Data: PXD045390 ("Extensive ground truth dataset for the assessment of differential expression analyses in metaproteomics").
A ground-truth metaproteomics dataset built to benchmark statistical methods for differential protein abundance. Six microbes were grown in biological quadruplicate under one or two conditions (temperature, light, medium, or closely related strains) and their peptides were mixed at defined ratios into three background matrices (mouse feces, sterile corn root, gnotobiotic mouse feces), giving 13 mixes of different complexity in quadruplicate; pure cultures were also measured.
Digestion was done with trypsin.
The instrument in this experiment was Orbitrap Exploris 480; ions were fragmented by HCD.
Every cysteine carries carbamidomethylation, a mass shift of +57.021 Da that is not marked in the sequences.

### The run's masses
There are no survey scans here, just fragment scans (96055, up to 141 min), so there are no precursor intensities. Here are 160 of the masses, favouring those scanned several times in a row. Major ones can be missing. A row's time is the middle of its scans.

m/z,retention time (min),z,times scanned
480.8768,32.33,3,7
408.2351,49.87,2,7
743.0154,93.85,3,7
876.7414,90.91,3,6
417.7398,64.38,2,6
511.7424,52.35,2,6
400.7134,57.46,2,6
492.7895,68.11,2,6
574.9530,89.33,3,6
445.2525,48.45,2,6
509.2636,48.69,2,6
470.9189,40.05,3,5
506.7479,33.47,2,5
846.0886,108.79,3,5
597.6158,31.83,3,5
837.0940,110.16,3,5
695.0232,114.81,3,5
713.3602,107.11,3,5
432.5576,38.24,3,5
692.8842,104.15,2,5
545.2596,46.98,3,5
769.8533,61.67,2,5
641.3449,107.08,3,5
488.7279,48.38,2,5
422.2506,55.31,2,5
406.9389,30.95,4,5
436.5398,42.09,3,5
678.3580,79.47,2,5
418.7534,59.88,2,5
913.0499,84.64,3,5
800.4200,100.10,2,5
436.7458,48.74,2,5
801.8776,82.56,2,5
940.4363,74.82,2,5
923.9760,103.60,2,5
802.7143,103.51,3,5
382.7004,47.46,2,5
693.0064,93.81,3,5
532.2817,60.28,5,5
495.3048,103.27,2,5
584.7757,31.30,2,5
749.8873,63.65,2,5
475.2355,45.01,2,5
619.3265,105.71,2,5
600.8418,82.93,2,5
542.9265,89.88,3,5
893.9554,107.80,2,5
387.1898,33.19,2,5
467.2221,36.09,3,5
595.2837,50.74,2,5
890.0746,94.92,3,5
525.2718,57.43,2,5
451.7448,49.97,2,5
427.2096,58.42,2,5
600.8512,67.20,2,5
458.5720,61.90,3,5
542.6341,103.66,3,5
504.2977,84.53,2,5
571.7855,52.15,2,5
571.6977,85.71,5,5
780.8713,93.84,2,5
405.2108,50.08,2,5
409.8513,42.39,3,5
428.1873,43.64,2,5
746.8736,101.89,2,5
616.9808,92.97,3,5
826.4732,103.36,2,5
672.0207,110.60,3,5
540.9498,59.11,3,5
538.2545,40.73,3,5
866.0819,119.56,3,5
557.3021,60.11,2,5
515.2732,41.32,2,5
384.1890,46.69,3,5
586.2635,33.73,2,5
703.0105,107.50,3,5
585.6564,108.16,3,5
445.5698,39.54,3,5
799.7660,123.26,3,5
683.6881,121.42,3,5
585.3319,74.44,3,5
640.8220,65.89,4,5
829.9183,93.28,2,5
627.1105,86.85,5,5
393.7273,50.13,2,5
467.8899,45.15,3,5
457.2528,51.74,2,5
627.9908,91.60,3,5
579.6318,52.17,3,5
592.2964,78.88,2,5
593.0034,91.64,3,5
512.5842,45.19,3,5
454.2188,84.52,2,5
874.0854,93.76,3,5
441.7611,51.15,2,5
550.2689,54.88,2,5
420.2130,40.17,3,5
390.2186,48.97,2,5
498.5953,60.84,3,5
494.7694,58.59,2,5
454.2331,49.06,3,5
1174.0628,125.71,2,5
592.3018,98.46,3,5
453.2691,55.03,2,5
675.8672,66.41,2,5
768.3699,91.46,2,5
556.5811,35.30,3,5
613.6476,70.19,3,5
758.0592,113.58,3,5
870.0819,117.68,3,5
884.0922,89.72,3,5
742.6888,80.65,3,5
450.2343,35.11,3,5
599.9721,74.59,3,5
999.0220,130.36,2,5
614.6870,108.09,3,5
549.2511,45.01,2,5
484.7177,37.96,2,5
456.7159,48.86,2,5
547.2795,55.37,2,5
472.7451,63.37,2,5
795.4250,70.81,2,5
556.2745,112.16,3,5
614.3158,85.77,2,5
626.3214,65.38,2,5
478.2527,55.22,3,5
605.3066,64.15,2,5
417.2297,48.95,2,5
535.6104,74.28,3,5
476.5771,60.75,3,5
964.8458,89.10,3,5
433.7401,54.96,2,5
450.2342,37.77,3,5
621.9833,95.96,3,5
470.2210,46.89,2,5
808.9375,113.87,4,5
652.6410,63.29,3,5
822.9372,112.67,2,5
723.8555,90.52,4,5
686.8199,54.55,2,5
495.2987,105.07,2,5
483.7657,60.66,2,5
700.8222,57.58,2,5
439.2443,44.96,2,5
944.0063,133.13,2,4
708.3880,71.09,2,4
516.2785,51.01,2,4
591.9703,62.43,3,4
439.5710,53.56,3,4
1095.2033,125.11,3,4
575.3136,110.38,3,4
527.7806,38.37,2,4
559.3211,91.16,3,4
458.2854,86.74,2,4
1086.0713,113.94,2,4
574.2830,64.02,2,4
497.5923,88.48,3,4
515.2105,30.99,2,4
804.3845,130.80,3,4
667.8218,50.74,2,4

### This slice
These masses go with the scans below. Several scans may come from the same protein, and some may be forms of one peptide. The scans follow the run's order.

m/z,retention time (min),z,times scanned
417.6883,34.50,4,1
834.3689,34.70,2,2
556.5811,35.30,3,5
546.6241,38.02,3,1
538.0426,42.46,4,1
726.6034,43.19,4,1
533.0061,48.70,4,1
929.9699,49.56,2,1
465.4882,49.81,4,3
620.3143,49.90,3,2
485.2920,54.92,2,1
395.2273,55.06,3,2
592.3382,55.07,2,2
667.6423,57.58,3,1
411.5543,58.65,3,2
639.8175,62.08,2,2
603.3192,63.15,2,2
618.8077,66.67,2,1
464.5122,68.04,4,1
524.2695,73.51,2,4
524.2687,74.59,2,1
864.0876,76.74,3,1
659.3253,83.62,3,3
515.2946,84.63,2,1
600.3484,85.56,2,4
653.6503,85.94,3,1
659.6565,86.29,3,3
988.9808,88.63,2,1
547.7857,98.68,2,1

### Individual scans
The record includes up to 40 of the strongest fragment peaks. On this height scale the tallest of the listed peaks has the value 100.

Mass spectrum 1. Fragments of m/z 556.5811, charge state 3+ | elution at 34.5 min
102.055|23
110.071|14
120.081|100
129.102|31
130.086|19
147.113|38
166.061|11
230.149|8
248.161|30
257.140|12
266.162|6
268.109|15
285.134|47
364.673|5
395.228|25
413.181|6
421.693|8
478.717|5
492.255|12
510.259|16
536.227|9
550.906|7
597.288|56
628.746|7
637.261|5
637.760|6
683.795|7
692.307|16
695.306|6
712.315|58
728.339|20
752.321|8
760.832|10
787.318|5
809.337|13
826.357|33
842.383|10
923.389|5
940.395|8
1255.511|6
Matched peaks:
ion	m/z
y(1)	147.113
y(2)	248.161
y(3)	395.228
y(4)	510.259
y(5)	597.288
y(6)	712.315
y(7)	826.357
y(8)	940.395
y(11)	1255.511
y(12)^2	692.307
y(13)^2	760.832
b(2)	285.134
b(6)	728.339
b(6)^2	364.673
b(7)	842.383
b(7)^2	421.693
b(8)^2	478.717
b(9)^2	536.227
b(11)^2	637.261
y(1)-18	129.102
y(1)-17	130.086
y(2)-18	230.149
y(7)-17	809.337
y(8)-17	923.389
y(12)-17^2	683.795
b(7)-17^2	413.181
b(11)-17^2	628.746
b(13)-18^2	752.321
a(2)	257.140
precursor-17^3	550.906
HK internal	266.162
E immonium	102.055
H immonium	110.071
F immonium	120.081
b(11)^2 M+1	637.760
Best candidate: FHKGEENNDSDFTK
Confidence: 0.99
Source protein: Phosphoglycerate kinase (pgk, Q1MC31, Rhizobium johnstonii)

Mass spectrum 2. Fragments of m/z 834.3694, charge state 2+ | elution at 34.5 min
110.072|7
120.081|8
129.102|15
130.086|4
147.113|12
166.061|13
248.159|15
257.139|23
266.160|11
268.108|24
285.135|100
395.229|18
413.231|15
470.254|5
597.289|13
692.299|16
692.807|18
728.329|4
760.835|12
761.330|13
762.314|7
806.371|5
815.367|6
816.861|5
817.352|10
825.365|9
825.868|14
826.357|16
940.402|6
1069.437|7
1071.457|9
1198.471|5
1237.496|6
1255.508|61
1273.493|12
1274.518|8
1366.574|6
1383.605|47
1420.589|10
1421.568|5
The same neutral mass as scan 1, in a different charge state and at about the same time. Shared peaks include that scan's y(2), y(3), y(5), y(7), y(8), y(11), y(12)^2 and y(13)^2.
Matched peaks:
ion	m/z
y(1)	147.113
y(2)	248.159
y(3)	395.229
y(5)	597.289
y(7)	826.357
y(8)	940.402
y(9)	1069.437
y(10)	1198.471
y(11)	1255.508
y(12)	1383.605
y(12)^2	692.299
y(13)^2	760.835
b(2)	285.135
b(3)	413.231
b(4)	470.254
b(6)	728.329
b(9)	1071.457
b(11)	1273.493
b(12)	1420.589
b(13)^2	761.330
y(1)-18	129.102
y(1)-17	130.086
y(11)-18	1237.496
y(12)-17	1366.574
a(2)	257.139
precursor-18^2	825.365
precursor-17^2	825.868
HK internal	266.160
H immonium	110.072
F immonium	120.081
y(12)^2 M+1	692.807
Best candidate: FHKGEENNDSDFTK
Confidence: 0.99
Source protein: Phosphoglycerate kinase (pgk, Q1MC31, Rhizobium johnstonii)

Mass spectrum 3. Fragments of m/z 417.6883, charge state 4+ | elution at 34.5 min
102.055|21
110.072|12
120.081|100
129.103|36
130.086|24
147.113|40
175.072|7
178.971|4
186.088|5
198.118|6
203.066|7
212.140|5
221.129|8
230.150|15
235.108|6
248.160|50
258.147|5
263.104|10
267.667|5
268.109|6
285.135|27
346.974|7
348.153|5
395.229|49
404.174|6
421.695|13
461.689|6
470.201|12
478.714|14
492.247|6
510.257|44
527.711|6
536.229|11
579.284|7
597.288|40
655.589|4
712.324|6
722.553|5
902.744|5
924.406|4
Same neutral mass as scan 2, in a different charge state and at about the same time. The peaks in common include that scan's b(2), y(1), y(2), y(3) and y(5).
Matched peaks:
ion	m/z
y(1)	147.113
y(2)	248.160
y(3)	395.229
y(3)^2	198.118
y(4)	510.257
y(5)	597.288
y(6)	712.324
b(2)	285.135
b(7)^2	421.695
b(8)^2	478.714
b(9)^2	536.229
y(1)-18	129.103
y(1)-17	130.086
y(2)-18	230.150
y(4)-18	492.247
y(5)-18	579.284
y(6)-17^2	348.153
b(8)-17^2	470.201
b(9)-17^2	527.711
DS-28 internal	175.072
DS internal	203.066
DF-28 internal	235.108
DF internal	263.104
E immonium	102.055
H immonium	110.072
F immonium	120.081
Best candidate: FHKGEENNDSDFTK
Confidence: 0.99
Source protein: Phosphoglycerate kinase (pgk, Q1MC31, Rhizobium johnstonii)

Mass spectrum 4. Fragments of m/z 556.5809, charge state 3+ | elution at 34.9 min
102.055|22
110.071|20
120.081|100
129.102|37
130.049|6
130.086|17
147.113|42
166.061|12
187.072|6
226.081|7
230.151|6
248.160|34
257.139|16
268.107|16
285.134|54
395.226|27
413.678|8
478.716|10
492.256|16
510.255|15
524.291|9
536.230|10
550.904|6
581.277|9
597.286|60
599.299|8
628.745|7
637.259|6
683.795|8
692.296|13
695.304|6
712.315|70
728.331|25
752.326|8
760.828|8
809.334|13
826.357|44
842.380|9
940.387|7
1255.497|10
Same precursor as scan 1 and at about the same time. Shared peaks include scan 1's y(4), y(5), y(6), y(7), y(8), y(11), y(12)^2 and y(13)^2.
Matched peaks:
ion	m/z
y(1)	147.113
y(2)	248.160
y(3)	395.226
y(4)	510.255
y(5)	597.286
y(6)	712.315
y(7)	826.357
y(7)^2	413.678
y(8)	940.387
y(11)	1255.497
y(12)^2	692.296
y(13)^2	760.828
b(2)	285.134
b(5)	599.299
b(6)	728.331
b(7)	842.380
b(8)^2	478.716
b(9)^2	536.230
b(11)^2	637.259
y(1)-18	129.102
y(1)-17	130.086
y(2)-18	230.151
y(7)-17	809.334
y(12)-17^2	683.795
y(13)-17^2	752.326
b(5)-18	581.277
b(11)-17^2	628.745
a(2)	257.139
precursor-17^3	550.904
GE internal	187.072
E immonium	102.055
H immonium	110.071
F immonium	120.081
Best candidate: FHKGEENNDSDFTK
Confidence: 0.99
Source protein: Phosphoglycerate kinase (pgk, Q1MC31, Rhizobium johnstonii)

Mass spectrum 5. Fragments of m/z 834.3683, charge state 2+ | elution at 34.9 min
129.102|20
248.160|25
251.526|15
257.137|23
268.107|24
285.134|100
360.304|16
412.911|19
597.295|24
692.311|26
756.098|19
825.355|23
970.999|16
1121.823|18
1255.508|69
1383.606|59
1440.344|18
Same neutral mass as scan 1, in a different charge state and at about the same time. Shared peaks include that scan's b(2), y(2), y(5), y(11) and y(12)^2.
Matched peaks:
ion	m/z
y(2)	248.160
y(5)	597.295
y(11)	1255.508
y(12)	1383.606
y(12)^2	692.311
b(2)	285.134
y(1)-18	129.102
a(2)	257.137
precursor-18^2	825.355
Best candidate: FHKGEENNDSDFTK
Confidence: 0.90
Source protein: Phosphoglycerate kinase (pgk, Q1MC31, Rhizobium johnstonii)

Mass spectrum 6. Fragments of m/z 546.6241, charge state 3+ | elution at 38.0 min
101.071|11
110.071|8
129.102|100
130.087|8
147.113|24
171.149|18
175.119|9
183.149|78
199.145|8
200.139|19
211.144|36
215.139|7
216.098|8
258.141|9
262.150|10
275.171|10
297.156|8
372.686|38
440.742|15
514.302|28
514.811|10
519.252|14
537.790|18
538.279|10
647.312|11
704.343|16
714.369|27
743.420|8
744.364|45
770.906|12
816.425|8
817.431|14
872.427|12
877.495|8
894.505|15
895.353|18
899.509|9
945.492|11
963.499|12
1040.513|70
Matched peaks:
ion	m/z
y(1)	175.119
y(2)	262.150
y(4)	519.252
y(5)	647.312
y(6)	744.364
y(6)^2	372.686
y(8)	872.427
y(10)	1040.513
y(14)^2	714.369
y(15)^2	770.906
b(2)	211.144
b(10)	894.505
a(2)	183.149
AK internal	200.139
LT internal	215.139
APQ internal	297.156
Q immonium	101.071
Best candidate: PLTSAKPAGAPQQESR
Confidence: 0.99
Source protein: Guanosine-5'-triphosphate,3'-diphosphate pyrophosphatase (RL0842, Q1ML16, Rhizobium johnstonii)

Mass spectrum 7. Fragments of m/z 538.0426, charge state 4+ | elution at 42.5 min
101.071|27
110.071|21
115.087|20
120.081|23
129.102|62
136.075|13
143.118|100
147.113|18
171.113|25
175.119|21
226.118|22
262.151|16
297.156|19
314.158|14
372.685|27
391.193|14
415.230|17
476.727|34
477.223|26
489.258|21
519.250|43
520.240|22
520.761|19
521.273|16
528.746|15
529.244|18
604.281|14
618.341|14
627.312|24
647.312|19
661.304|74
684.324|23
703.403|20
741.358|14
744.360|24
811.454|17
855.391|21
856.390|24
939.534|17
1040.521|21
Against scan 6, this peptide measures about 511.29 Da heavier. Recurring here: scan 6's y(1), y(2), y(4), y(5), y(6), y(6)^2 and y(10).
Matched peaks:
ion	m/z
y(1)	175.119
y(2)	262.151
y(3)	391.193
y(4)	519.250
y(5)	647.312
y(6)	744.360
y(6)^2	372.685
y(10)	1040.521
y(10)^2	520.761
b(2)	171.113
b(15)^2	703.403
y(8)-17	855.391
a(2)	143.118
PAG internal	226.118
APQ internal	297.156
Q immonium	101.071
y(8)-17 M+1	856.390
Best candidate: GLQGRPLTSAKPAGAPQQESR
Confidence: 0.90
Source protein: Guanosine-5'-triphosphate,3'-diphosphate pyrophosphatase (RL0842, Q1ML16, Rhizobium johnstonii)

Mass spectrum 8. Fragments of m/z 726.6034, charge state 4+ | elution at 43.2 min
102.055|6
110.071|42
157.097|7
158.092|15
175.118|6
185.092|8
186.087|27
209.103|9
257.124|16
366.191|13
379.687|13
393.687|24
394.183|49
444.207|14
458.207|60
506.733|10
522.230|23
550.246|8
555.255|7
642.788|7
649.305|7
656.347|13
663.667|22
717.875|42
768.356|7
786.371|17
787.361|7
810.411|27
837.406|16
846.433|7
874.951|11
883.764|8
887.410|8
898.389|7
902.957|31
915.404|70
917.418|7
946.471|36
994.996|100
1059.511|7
Matched peaks:
ion	m/z
y(1)	175.118
y(7)	656.347
y(14)^2	717.875
y(16)^2	810.411
y(19)^2	902.957
y(20)^2	946.471
y(21)^2	994.996
y(21)^3	663.667
y(22)^2	1059.511
y(26)^3	837.406
b(2)	186.087
b(3)	257.124
b(4)	394.183
b(7)	649.305
b(8)	786.371
b(8)^2	393.687
b(9)	915.404
b(9)^2	458.207
b(10)^2	506.733
b(11)^2	550.246
b(14)^2	642.788
b(8)-18	768.356
a(2)	158.092
a(4)	366.191
a(9)	887.410
PS-28 internal	157.097
PS internal	185.092
AH internal	209.103
PASHE internal	522.230
E immonium	102.055
H immonium	110.071
Best candidate: NAAHPASHEPSGGAGQPARPIEDAAGNPAR
Confidence: 0.90
Source protein: Guanosine-5'-triphosphate,3'-diphosphate pyrophosphatase (RL0842, Q1ML16, Rhizobium johnstonii)

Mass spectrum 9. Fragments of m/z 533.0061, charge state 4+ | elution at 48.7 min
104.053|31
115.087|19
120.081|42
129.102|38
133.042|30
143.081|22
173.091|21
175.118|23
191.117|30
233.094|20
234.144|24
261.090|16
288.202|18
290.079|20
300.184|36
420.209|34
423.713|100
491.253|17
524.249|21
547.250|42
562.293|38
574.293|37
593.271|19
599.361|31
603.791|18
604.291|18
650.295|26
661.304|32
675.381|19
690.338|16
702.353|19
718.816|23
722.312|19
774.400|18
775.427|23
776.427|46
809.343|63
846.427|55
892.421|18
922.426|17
Matched peaks:
ion	m/z
y(6)	599.361
y(6)^2	300.184
b(2)	261.090
y(1)-18	129.102
a(2)	233.094
M immonium	104.053
F immonium	120.081
Best candidate: MEDPEGGAKPQFDGAPAAGRK
Confidence: 0.60
Source protein: Guanosine-5'-triphosphate,3'-diphosphate pyrophosphatase (RL0842, Q1ML16, Rhizobium johnstonii), if the peptide is right

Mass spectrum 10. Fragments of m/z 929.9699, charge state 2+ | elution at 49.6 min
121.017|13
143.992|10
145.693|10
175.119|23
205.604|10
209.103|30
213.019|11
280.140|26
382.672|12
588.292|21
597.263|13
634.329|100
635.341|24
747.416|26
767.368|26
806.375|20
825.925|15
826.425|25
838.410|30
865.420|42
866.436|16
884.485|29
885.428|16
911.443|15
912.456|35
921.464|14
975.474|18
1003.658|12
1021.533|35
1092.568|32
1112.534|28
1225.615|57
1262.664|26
Matched peaks:
ion	m/z
y(1)	175.119
y(6)	634.329
y(7)	747.416
y(8)	884.485
y(9)	1021.533
y(10)	1092.568
y(12)	1262.664
y(16)^2	825.925
b(2)	209.103
b(3)	280.140
b(6)	597.263
b(8)	767.368
b(9)	838.410
b(10)	975.474
b(11)	1112.534
b(12)	1225.615
precursor-17^2	921.464
y(16)^2 M+1	826.425
Best candidate: AHASTEGLAHHLPAYAGR
Confidence: 0.99
Source protein: Phosphoglycerate kinase (pgk, Q1MC31, Rhizobium johnstonii)

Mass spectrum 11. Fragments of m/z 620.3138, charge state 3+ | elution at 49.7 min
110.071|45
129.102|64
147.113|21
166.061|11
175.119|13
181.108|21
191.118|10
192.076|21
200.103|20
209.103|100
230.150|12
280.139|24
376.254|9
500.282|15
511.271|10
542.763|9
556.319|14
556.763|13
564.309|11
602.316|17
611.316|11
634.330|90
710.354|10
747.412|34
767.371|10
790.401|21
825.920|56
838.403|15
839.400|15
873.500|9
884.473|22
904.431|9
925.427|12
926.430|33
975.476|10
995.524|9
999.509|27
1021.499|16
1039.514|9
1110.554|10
Same neutral mass as scan 10, in a different charge state and at about the same time. Recurring here: that scan's b(3), b(8), b(9), y(1), y(6), y(7), y(8) and y(16)^2.
Matched peaks:
ion	m/z
y(1)	175.119
y(6)	634.330
y(7)	747.412
y(8)	884.473
y(9)^2	511.271
y(15)^2	790.401
y(16)^2	825.920
b(2)	209.103
b(3)	280.139
b(8)	767.371
b(9)	838.403
b(11)^2	556.763
a(2)	181.108
H immonium	110.071
b(9) M+1	839.400
Best candidate: AHASTEGLAHHLPAYAGR
Confidence: 0.90
Source protein: Phosphoglycerate kinase (pgk, Q1MC31, Rhizobium johnstonii)

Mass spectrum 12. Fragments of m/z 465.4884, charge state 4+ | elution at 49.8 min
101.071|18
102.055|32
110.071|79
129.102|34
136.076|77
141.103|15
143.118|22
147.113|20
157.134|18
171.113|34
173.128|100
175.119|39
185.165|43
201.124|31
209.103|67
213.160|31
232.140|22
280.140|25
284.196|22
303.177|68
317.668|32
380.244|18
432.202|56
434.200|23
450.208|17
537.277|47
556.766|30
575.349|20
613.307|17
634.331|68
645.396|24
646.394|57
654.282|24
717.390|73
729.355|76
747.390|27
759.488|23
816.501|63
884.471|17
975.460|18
Same neutral mass as scan 10, in a different charge state and at about the same time. The peaks in common include that scan's b(2), b(3), b(10), y(1), y(6) and y(8).
Matched peaks:
ion	m/z
y(1)	175.119
y(2)	232.140
y(3)	303.177
y(5)	537.277
y(6)	634.331
y(6)^2	317.668
y(8)	884.471
b(2)	209.103
b(3)	280.140
b(7)	654.282
b(10)	975.460
b(11)^2	556.766
b(12)^2	613.307
b(5)-18	450.208
GL-28 internal	143.118
GL internal	171.113
E immonium	102.055
H immonium	110.071
Y immonium	136.076
Best candidate: AHASTEGLAHHLPAYAGR
Confidence: 0.99
Source protein: Phosphoglycerate kinase (pgk, Q1MC31, Rhizobium johnstonii)

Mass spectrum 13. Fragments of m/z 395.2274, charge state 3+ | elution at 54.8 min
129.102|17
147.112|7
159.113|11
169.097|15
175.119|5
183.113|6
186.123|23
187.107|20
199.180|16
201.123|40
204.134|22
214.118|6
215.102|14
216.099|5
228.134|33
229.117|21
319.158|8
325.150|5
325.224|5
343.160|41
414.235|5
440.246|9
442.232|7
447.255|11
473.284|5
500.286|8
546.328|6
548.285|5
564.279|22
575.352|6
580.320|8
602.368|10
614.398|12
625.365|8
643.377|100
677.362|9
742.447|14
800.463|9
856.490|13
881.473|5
Matched peaks:
ion	m/z
y(1)	147.112
y(2)	204.134
y(3)	319.158
y(4)	447.255
y(5)	546.328
y(6)	643.377
y(7)	742.447
y(8)	856.490
b(2)	215.102
b(4)	442.232
y(1)-18	129.102
y(2)-18	186.123
y(6)-18	625.365
a(2)	187.107
a(4)	414.235
PVK internal	325.224
DLN internal	343.160
PVKD internal	440.246
Best candidate: VDLNVPVKDGK
Confidence: 0.99
Source protein: Phosphoglycerate kinase (pgk, Q1MC31, Rhizobium johnstonii)

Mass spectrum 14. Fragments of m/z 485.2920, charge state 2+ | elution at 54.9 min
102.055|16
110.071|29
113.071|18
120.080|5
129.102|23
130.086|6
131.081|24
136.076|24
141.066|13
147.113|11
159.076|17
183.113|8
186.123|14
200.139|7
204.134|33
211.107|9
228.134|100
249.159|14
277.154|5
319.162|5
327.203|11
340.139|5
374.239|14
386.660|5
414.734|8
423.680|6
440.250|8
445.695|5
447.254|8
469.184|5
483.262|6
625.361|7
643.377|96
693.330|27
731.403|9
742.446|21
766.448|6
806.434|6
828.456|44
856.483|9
Against scan 13, this peptide measures about 214.09 Da lighter. Recurring here: that scan's y(1), y(2), y(3), y(4), y(6), y(7) and y(8). Moved by the same mass: that scan's b(4) to 228.134 (b(2) here).
Matched peaks:
ion	m/z
y(1)	147.113
y(2)	204.134
y(3)	319.162
y(4)	447.254
y(6)	643.377
y(7)	742.446
y(8)	856.483
b(2)	228.134
b(3)	327.203
b(7)	766.448
y(1)-18	129.102
y(1)-17	130.086
y(2)-18	186.123
y(6)-18	625.361
b(2)-17	211.107
b(8)-17	806.434
a(2)	200.139
PVKD internal	440.250
Best candidate: LNVPVKDGK
Confidence: 0.99
Source protein: Phosphoglycerate kinase (pgk, Q1MC31, Rhizobium johnstonii)

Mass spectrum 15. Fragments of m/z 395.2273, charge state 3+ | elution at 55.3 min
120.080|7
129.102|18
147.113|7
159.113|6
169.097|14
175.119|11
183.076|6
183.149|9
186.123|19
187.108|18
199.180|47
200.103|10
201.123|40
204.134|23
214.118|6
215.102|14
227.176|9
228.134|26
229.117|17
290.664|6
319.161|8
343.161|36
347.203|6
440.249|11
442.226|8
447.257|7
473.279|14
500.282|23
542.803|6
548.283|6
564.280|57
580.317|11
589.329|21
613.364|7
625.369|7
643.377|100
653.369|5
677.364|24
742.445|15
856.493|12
The same precursor as scan 13 and at about the same time. Recurring here: that scan's b(4), y(1), y(2), y(3), y(4), y(6), y(7) and y(8).
Matched peaks:
ion	m/z
y(1)	147.113
y(2)	204.134
y(3)	319.161
y(4)	447.257
y(6)	643.377
y(7)	742.445
y(8)	856.493
y(10)^2	542.803
b(2)	215.102
b(4)	442.226
y(1)-18	129.102
y(2)-18	186.123
y(6)-18	625.369
a(2)	187.108
DLN internal	343.161
PVKD internal	440.249
Best candidate: VDLNVPVKDGK
Confidence: 0.99
Source protein: Phosphoglycerate kinase (pgk, Q1MC31, Rhizobium johnstonii)

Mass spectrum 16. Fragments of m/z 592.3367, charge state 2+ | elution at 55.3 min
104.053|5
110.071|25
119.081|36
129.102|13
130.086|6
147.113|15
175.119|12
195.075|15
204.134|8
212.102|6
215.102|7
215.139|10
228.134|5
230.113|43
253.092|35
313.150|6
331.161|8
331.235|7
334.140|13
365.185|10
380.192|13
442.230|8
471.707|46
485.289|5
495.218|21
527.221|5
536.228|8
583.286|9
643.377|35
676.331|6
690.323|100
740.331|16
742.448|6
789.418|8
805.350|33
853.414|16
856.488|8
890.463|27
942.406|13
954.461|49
The same neutral mass as scan 15, at another charge and at about the same time. Shared peaks include that scan's b(2), b(4), y(1), y(2), y(6), y(7) and y(8).
Matched peaks:
ion	m/z
y(1)	147.113
y(2)	204.134
y(6)	643.377
y(7)	742.448
y(8)	856.488
y(9)^2	485.289
b(2)	215.102
b(4)	442.230
y(1)-18	129.102
y(1)-17	130.086
Best candidate: VDLNVPVKDGK
Confidence: 0.90
Source protein: Phosphoglycerate kinase (pgk, Q1MC31, Rhizobium johnstonii)
Likely co-fragmented peptide: TQTLM[+15.9949]EVSMK, charge 2, m/z 592.29; its peaks: b(2) 230.113, b(3) 331.161, y(3) 365.185, y(6) 740.331, y(7) 853.414, y(8) 954.461

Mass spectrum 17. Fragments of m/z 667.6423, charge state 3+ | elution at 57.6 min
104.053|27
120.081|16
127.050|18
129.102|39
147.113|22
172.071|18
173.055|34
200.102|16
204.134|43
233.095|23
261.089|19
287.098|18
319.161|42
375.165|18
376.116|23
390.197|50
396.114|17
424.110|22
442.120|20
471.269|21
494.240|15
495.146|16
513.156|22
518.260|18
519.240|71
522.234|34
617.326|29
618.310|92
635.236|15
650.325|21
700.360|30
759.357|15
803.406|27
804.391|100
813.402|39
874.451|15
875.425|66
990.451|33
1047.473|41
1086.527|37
Matched peaks:
ion	m/z
y(5)	471.269
y(11)	1086.527
y(15)^2	700.360
y(17)^2	813.402
b(2)	261.089
b(3)	376.116
y(17)-18^2	804.391
a(2)	233.095
AAG internal	200.102
M immonium	104.053
F immonium	120.081
Best candidate: MEDPEGGAKPQFDGAPAAGR
Confidence: 0.90
Source protein: Guanosine-5'-triphosphate,3'-diphosphate pyrophosphatase (RL0842, Q1ML16, Rhizobium johnstonii)

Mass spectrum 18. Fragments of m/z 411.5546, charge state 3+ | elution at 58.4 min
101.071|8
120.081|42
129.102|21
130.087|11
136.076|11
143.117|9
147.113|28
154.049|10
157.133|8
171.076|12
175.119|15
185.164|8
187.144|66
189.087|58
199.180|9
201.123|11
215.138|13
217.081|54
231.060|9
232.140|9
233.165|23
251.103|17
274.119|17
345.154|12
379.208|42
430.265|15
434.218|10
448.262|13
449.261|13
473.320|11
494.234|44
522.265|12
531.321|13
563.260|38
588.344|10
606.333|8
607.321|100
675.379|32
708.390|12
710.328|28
Matched peaks:
ion	m/z
y(1)	147.113
y(4)	473.320
y(5)	588.344
y(6)	675.379
b(2)	215.138
y(1)-18	129.102
y(1)-17	130.087
a(2)	187.144
Best candidate: TLDDLSDIRGK
Confidence: 0.50
Next best: TLDDLSDLRGK (prob. 0.50)
Source protein: Phosphoglycerate kinase (pgk, Q1MC31, Rhizobium johnstonii)

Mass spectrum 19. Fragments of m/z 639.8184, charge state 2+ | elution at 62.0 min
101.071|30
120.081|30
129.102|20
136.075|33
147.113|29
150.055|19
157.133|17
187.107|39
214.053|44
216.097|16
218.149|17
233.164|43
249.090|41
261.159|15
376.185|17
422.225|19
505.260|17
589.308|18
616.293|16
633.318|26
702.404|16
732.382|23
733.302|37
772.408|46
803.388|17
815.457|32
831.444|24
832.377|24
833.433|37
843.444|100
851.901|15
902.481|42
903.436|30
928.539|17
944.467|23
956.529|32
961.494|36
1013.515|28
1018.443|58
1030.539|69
Matched peaks:
ion	m/z
y(1)	147.113
y(6)	702.404
y(7)	831.444
y(8)	902.481
y(9)	1030.539
b(2)	249.090
y(1)-18	129.102
y(9)-17	1013.515
Q immonium	101.071
Best candidate: TM[+15.9949]QAELEALEK
Confidence: 0.99
Source protein: Phosphoglycerate kinase (pgk, Q1MC31, Rhizobium johnstonii)
Likely co-fragmented peptide: RPIYAGNAIQTVQATDAK, charge 3, m/z 639.68; its peaks: y(2) 218.149, y(5) 505.260, y(6) 633.318, y(7) 732.382, b(7) 772.408, y(8) 833.433, b(8) 843.444, b(9) 956.529, y(9) 961.494

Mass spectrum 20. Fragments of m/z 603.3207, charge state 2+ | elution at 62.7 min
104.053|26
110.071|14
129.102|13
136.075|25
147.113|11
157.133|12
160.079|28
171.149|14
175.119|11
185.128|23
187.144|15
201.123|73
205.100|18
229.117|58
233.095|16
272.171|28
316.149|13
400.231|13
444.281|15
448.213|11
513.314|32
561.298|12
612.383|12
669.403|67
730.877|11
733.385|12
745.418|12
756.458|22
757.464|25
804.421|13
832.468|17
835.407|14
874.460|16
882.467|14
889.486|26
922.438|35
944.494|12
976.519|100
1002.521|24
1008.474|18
Matched peaks:
ion	m/z
y(1)	175.119
y(2)	272.171
y(3)	400.231
y(4)	513.314
y(5)	612.383
y(6)	669.403
y(7)	832.468
y(8)	889.486
y(9)	976.519
b(2)	229.117
b(3)	316.149
a(2)	201.123
Y immonium	136.075
Best candidate: VESGYGVLQPR via the M+1 peak
Confidence: 0.90
Source protein: Transmembrane beta (1-->2) glucan biosynthesis protein (ndvB, Q1MAB2, Rhizobium johnstonii)

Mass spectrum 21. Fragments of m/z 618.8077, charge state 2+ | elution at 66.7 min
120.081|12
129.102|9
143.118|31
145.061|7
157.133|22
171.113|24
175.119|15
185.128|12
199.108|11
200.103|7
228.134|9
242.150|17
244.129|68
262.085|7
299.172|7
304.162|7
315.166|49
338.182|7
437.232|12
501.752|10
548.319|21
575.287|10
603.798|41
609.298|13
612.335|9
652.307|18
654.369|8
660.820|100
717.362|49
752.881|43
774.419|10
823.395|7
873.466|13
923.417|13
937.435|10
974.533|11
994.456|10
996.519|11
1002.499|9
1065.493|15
Matched peaks:
ion	m/z
y(1)	175.119
y(7)	823.395
y(8)	937.435
b(2)	200.103
b(3)	299.172
precursor-18^2	609.298
F immonium	120.081
Best candidate: QAVNGEDFLSR via the M+1 peak
Confidence: 0.55
Source protein: Guanosine-5'-triphosphate,3'-diphosphate pyrophosphatase (RL0842, Q1ML16, Rhizobium johnstonii), if the peptide is right

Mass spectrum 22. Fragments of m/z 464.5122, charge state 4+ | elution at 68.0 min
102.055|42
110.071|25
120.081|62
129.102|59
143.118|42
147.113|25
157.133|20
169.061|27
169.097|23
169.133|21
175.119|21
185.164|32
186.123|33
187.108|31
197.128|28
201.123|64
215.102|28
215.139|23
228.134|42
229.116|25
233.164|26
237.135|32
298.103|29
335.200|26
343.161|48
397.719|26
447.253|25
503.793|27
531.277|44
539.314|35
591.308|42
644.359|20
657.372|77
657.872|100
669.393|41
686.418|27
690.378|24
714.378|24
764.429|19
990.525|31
Matched peaks:
ion	m/z
y(1)	175.119
y(5)	591.308
y(6)	690.378
y(9)	990.525
y(12)^2	657.872
y(14)^2	764.429
b(2)	215.102
a(2)	187.108
DLN internal	343.161
Best candidate: VDLNVPVKDGKVTDVTR
Confidence: 0.90
Source protein: Phosphoglycerate kinase (pgk, Q1MC31, Rhizobium johnstonii)

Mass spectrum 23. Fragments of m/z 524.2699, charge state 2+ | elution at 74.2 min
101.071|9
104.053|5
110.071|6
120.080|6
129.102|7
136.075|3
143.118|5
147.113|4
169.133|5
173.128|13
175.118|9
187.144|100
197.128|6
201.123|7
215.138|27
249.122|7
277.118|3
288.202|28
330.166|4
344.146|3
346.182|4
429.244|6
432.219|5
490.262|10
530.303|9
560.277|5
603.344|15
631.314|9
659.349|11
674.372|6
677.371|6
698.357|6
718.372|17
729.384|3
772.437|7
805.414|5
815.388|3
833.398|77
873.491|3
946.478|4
Matched peaks:
ion	m/z
y(1)	175.118
y(2)	288.202
y(4)	490.262
y(5)	603.344
y(6)	718.372
y(7)	833.398
y(8)	946.478
b(2)	215.138
b(3)	330.166
y(7)-18	815.388
b(2)-18	197.128
a(2)	187.144
LS-28 internal	173.128
LS internal	201.123
LDD internal	344.146
Best candidate: TLDDLSDIR
Confidence: 0.50
Next best: TLDDLSDLR (prob. 0.50)
Source protein: Phosphoglycerate kinase (pgk, Q1MC31, Rhizobium johnstonii)

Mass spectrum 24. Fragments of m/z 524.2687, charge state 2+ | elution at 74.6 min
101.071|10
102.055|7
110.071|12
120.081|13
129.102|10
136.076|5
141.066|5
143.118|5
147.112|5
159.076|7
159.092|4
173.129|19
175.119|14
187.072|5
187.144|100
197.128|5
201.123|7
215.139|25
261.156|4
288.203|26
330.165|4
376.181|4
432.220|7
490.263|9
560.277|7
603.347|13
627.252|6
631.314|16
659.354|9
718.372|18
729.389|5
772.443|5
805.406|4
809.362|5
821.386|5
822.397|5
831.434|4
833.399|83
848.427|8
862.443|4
Matched peaks:
ion	m/z
y(1)	175.119
y(2)	288.203
y(4)	490.263
y(5)	603.347
y(6)	718.372
y(7)	833.399
b(2)	215.139
b(3)	330.165
b(2)-18	197.128
a(2)	187.144
LS-28 internal	173.129
LS internal	201.123
Best candidate: TLDDLSDIR
Confidence: 0.50
Next best: TLDDLSDLR (prob. 0.50)
Source protein: Phosphoglycerate kinase (pgk, Q1MC31, Rhizobium johnstonii)

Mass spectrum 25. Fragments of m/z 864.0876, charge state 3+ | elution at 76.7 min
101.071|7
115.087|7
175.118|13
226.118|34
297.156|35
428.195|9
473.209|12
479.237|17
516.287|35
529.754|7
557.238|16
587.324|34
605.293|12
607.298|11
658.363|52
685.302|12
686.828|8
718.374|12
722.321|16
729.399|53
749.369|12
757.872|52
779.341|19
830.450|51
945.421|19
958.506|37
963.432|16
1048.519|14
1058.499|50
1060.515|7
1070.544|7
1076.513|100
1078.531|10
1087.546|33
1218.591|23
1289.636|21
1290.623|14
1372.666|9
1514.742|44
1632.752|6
Matched peaks:
ion	m/z
y(1)	175.118
y(5)	516.287
y(6)	587.324
y(7)	658.363
y(8)	729.399
y(9)	830.450
y(10)	958.506
y(11)	1087.546
y(12)	1218.591
y(13)	1289.636
y(15)	1514.742
y(15)^2	757.872
b(6)	479.237
b(7)	607.298
b(8)	722.321
b(9)	779.341
b(11)	963.432
b(12)	1076.513
b(15)	1372.666
b(15)^2	686.828
b(17)	1632.752
y(15)-17^2	749.369
b(11)-18	945.421
b(11)-18^2	473.209
b(12)-18	1058.499
b(12)-18^2	529.754
a(12)	1048.519
PQ internal	226.118
PQA internal	297.156
PQAM internal	428.195
PQAME internal	557.238
PQAMEQ internal	685.302
Q immonium	101.071
Best candidate: GGHGAVQDGPSIPQAMEQTAAAGNAVR
Confidence: 0.85
Next best: GGHGAVQDGSPLPQAMEQTAAAGNAVR (prob. 0.15)
Source protein: Guanosine-5'-triphosphate,3'-diphosphate pyrophosphatase (RL0842, Q1ML16, Rhizobium johnstonii)

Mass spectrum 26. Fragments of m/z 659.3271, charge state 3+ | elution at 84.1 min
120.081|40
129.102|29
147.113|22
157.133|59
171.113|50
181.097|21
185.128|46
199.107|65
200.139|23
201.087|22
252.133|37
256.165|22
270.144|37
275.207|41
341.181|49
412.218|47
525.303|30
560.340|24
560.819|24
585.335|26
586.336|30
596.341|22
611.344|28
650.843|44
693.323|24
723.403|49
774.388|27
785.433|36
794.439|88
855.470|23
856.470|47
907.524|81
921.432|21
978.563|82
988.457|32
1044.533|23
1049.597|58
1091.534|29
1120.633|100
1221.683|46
Matched peaks:
ion	m/z
y(9)	988.457
b(2)	185.128
b(3)	256.165
a(2)	157.133
F immonium	120.081
Best candidate: ALAANGDIYVNDAFSAAHR
Confidence: 0.60
Source protein: Phosphoglycerate kinase (pgk, Q1MC31, Rhizobium johnstonii), if the peptide is right

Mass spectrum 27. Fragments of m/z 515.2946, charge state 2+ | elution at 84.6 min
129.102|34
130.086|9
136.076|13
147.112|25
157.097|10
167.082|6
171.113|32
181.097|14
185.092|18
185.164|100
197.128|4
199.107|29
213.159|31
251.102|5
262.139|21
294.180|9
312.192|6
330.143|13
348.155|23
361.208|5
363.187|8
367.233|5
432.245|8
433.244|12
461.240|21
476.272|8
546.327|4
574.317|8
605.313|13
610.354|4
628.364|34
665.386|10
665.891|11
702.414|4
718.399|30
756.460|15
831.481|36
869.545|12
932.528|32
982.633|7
Matched peaks:
ion	m/z
y(1)	147.112
y(3)	363.187
y(4)	476.272
y(5)	605.313
y(6)	718.399
y(7)	831.481
y(8)	932.528
b(2)	199.107
b(3)	312.192
y(1)-18	129.102
y(1)-17	130.086
b(2)-18	181.097
b(3)-18	294.180
a(2)	171.113
Best candidate: PTILELSEK
Confidence: 0.99
Source protein: Phosphoglycerate kinase (pgk, Q1MC31, Rhizobium johnstonii)

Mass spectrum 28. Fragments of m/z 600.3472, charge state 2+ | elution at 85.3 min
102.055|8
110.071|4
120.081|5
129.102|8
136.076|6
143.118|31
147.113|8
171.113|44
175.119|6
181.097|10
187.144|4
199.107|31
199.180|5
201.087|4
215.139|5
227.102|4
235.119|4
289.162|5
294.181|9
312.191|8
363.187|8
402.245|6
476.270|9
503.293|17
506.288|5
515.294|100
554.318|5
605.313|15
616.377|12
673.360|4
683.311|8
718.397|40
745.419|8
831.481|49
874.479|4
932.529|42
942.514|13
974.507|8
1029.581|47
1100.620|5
Relative to scan 27, this peptide measures about 170.11 Da heavier. Recurring here: scan 27's y(1), y(3), y(4), y(5), y(6), y(7) and y(8).
Matched peaks:
ion	m/z
y(1)	147.113
y(3)	363.187
y(4)	476.270
y(5)	605.313
y(6)	718.397
y(7)	831.481
y(8)	932.529
y(9)	1029.581
y(9)^2	515.294
y(10)	1100.620
b(2)	171.113
y(1)-18	129.102
y(9)-18^2	506.288
a(2)	143.118
PT-18 internal	181.097
TI-28 internal	187.144
PT internal	199.107
TI internal	215.139
PTI-18 internal	294.181
PTI internal	312.191
PTILE internal	554.318
E immonium	102.055
Best candidate: VAPTILELSEK
Confidence: 0.99
Source protein: Phosphoglycerate kinase (pgk, Q1MC31, Rhizobium johnstonii)
Likely co-fragmented peptide: SDPHFVPEAAELTINR, charge 3, m/z 599.30; its peaks: y(1) 175.119, y(2) 289.162, y(3) 402.245, y(4) 503.293, y(5) 616.377, b(6) 683.311, y(6) 745.419

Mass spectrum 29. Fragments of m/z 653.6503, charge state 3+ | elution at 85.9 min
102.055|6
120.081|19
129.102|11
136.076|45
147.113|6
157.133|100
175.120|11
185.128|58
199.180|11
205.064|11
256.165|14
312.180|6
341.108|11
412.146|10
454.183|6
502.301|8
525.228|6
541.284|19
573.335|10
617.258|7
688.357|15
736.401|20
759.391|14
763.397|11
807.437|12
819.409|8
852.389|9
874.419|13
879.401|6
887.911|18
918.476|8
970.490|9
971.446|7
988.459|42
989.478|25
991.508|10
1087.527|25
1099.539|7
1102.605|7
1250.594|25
Matched peaks:
ion	m/z
y(1)	175.120
y(2)	312.180
y(5)	541.284
y(6)	688.357
y(7)	759.391
y(8)	874.419
y(9)	988.459
y(10)	1087.527
y(11)	1250.594
y(16)^2	852.389
y(17)^2	887.911
b(2)	185.128
b(3)	256.165
y(9)-17	971.446
y(17)-17^2	879.401
a(2)	157.133
AN[-17.0265]GD internal	341.108
F immonium	120.081
Y immonium	136.076
Best candidate: ALAAN[-17.0265]GDIYVNDAFSAAHR
Confidence: 0.70
Source protein: Phosphoglycerate kinase (pgk, Q1MC31, Rhizobium johnstonii), if the peptide is right

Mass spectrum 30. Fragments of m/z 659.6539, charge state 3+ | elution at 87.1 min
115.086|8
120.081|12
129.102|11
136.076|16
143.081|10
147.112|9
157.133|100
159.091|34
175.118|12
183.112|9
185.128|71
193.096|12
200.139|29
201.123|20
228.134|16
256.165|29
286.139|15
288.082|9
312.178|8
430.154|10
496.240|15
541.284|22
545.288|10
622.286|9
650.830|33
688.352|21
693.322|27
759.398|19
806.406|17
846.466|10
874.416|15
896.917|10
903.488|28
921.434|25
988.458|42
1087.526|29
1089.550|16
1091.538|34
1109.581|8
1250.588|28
Matched peaks:
ion	m/z
y(1)	175.118
y(2)	312.178
y(5)	541.284
y(6)	688.352
y(8)	874.416
y(9)	988.458
y(10)	1087.526
y(11)	1250.588
y(17)^2	896.917
b(2)	185.128
b(3)	256.165
a(2)	157.133
AA-28 internal	115.086
AA internal	143.081
GDI internal	286.139
N[+0.9840]GD internal	288.082
F immonium	120.081
Y immonium	136.076
Best candidate: ALAAN[+0.9840]GDIYVNDAFSAAHR
Confidence: 0.90
Source protein: Phosphoglycerate kinase (pgk, Q1MC31, Rhizobium johnstonii)

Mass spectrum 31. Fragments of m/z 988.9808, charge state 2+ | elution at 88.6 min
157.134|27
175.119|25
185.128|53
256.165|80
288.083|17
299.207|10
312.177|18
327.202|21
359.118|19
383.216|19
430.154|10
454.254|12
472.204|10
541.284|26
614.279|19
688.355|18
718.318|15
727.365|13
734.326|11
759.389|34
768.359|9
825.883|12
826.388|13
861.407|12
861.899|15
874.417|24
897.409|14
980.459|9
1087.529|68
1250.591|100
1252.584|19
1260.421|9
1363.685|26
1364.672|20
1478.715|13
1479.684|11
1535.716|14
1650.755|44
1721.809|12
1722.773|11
Same neutral mass as scan 30, in a different charge state, but 2 min later. Shared peaks include scan 30's b(3), y(1), y(2), y(5), y(6), y(8), y(10) and y(11).
Matched peaks:
ion	m/z
y(1)	175.119
y(2)	312.177
y(3)	383.216
y(4)	454.254
y(5)	541.284
y(6)	688.355
y(7)	759.389
y(8)	874.417
y(10)	1087.529
y(11)	1250.591
y(12)	1363.685
y(13)	1478.715
y(14)	1535.716
y(14)^2	768.359
y(15)	1650.755
y(15)^2	825.883
y(16)	1721.809
y(16)^2	861.407
b(2)	185.128
b(3)	256.165
b(4)	327.202
b(7)	614.279
b(8)	727.365
a(2)	157.134
a(4)	299.207
precursor-17^2	980.459
N[+0.9840]GD internal	288.083
AN[+0.9840]GD internal	359.118
y(15)^2 M+1	826.388
Best candidate: ALAAN[+0.9840]GDIYVNDAFSAAHR
Confidence: 0.99
Source protein: Phosphoglycerate kinase (pgk, Q1MC31, Rhizobium johnstonii)

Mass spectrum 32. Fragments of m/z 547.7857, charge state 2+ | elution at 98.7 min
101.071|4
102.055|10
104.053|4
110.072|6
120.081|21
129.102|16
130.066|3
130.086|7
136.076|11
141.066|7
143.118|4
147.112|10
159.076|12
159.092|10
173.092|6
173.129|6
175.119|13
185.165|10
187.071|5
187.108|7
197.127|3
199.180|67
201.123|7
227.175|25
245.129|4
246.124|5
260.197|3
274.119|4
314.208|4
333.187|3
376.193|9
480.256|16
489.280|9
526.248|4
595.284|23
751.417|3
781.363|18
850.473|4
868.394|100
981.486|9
Matched peaks:
ion	m/z
y(1)	175.119
y(3)	333.187
y(4)	480.256
y(5)	595.284
y(6)	781.363
y(7)	868.394
y(8)	981.486
b(2)	227.175
b(3)	314.208
a(2)	199.180
AS-18 internal	141.066
AS internal	159.076
LS-28 internal	173.129
LS internal	201.123
SW-28 internal	246.124
SW internal	274.119
F immonium	120.081
W immonium	159.092
Best candidate: LLSWDFASR
Confidence: 0.99
Source protein: Guanosine-5'-triphosphate,3'-diphosphate pyrophosphatase (RL0842, Q1ML16, Rhizobium johnstonii)

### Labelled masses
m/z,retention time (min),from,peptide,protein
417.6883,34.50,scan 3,FHKGEENNDSDFTK,pgk
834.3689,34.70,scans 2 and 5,FHKGEENNDSDFTK,pgk
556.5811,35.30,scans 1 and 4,FHKGEENNDSDFTK,pgk
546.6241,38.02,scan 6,PLTSAKPAGAPQQESR,"Guanosine-5'-triphosphate,3'-diphosphate pyrophosphatase (Q1ML16)"
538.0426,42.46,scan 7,GLQGRPLTSAKPAGAPQQESR,"Guanosine-5'-triphosphate,3'-diphosphate pyrophosphatase (Q1ML16)"
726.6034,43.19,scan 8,NAAHPASHEPSGGAGQPARPIEDAAGNPAR,"Guanosine-5'-triphosphate,3'-diphosphate pyrophosphatase (Q1ML16)"
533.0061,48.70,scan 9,MEDPEGGAKPQFDGAPAAGRK (uncertain),"Guanosine-5'-triphosphate,3'-diphosphate pyrophosphatase (Q1ML16), if the peptide is right"
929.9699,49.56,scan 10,AHASTEGLAHHLPAYAGR,pgk
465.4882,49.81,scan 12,AHASTEGLAHHLPAYAGR,pgk
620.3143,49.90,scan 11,AHASTEGLAHHLPAYAGR,pgk
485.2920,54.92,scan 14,LNVPVKDGK,pgk
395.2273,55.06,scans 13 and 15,VDLNVPVKDGK,pgk
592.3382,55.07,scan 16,VDLNVPVKDGK,pgk
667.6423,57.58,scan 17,MEDPEGGAKPQFDGAPAAGR,"Guanosine-5'-triphosphate,3'-diphosphate pyrophosphatase (Q1ML16)"
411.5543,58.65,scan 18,TLDDLSDIRGK (I or L uncertain),pgk
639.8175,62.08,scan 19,TM[+15.9949]QAELEALEK,pgk
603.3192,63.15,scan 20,VESGYGVLQPR via the M+1 peak,ndvB
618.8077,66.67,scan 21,QAVNGEDFLSR via the M+1 peak (uncertain),"Guanosine-5'-triphosphate,3'-diphosphate pyrophosphatase (Q1ML16), if the peptide is right"
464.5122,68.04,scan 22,VDLNVPVKDGKVTDVTR,pgk
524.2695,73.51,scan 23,TLDDLSDIR (I or L uncertain),pgk
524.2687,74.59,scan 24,TLDDLSDIR (I or L uncertain),pgk
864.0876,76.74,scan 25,GGHGAVQDGPSIPQAMEQTAAAGNAVR,"Guanosine-5'-triphosphate,3'-diphosphate pyrophosphatase (Q1ML16)"
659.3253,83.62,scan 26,ALAANGDIYVNDAFSAAHR (uncertain),"pgk, if the peptide is right"
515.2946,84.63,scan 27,PTILELSEK,pgk
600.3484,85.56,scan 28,VAPTILELSEK,pgk
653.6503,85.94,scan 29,ALAAN[-17.0265]GDIYVNDAFSAAHR (uncertain),"pgk, if the peptide is right"
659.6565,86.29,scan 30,ALAAN[+0.9840]GDIYVNDAFSAAHR,pgk
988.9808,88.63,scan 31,ALAAN[+0.9840]GDIYVNDAFSAAHR,pgk
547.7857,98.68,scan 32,LLSWDFASR,"Guanosine-5'-triphosphate,3'-diphosphate pyrophosphatase (Q1ML16)"

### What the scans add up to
- Scans 1, 2, 3, 4, 5, 10, 11, 12, 13, 14, 15, 16, 18, 19, 22, 23, 24, 27, 28, 30 and 31: 11 peptides of Phosphoglycerate kinase (pgk, Q1MC31, Rhizobium johnstonii). These scans cover residues 6-16, 22-38, 42-52 and 121-182 of its 401 residues. Scans 26 and 29 may belong here too.
- Scans 6, 7, 8, 17, 25 and 32: 6 peptides of Guanosine-5'-triphosphate,3'-diphosphate pyrophosphatase (RL0842, Q1ML16, Rhizobium johnstonii). These scans cover residues 1-20, 39-68, 76-102, 122-142 and 446-454 of its 526 residues. Scans 9 and 21 may belong here too.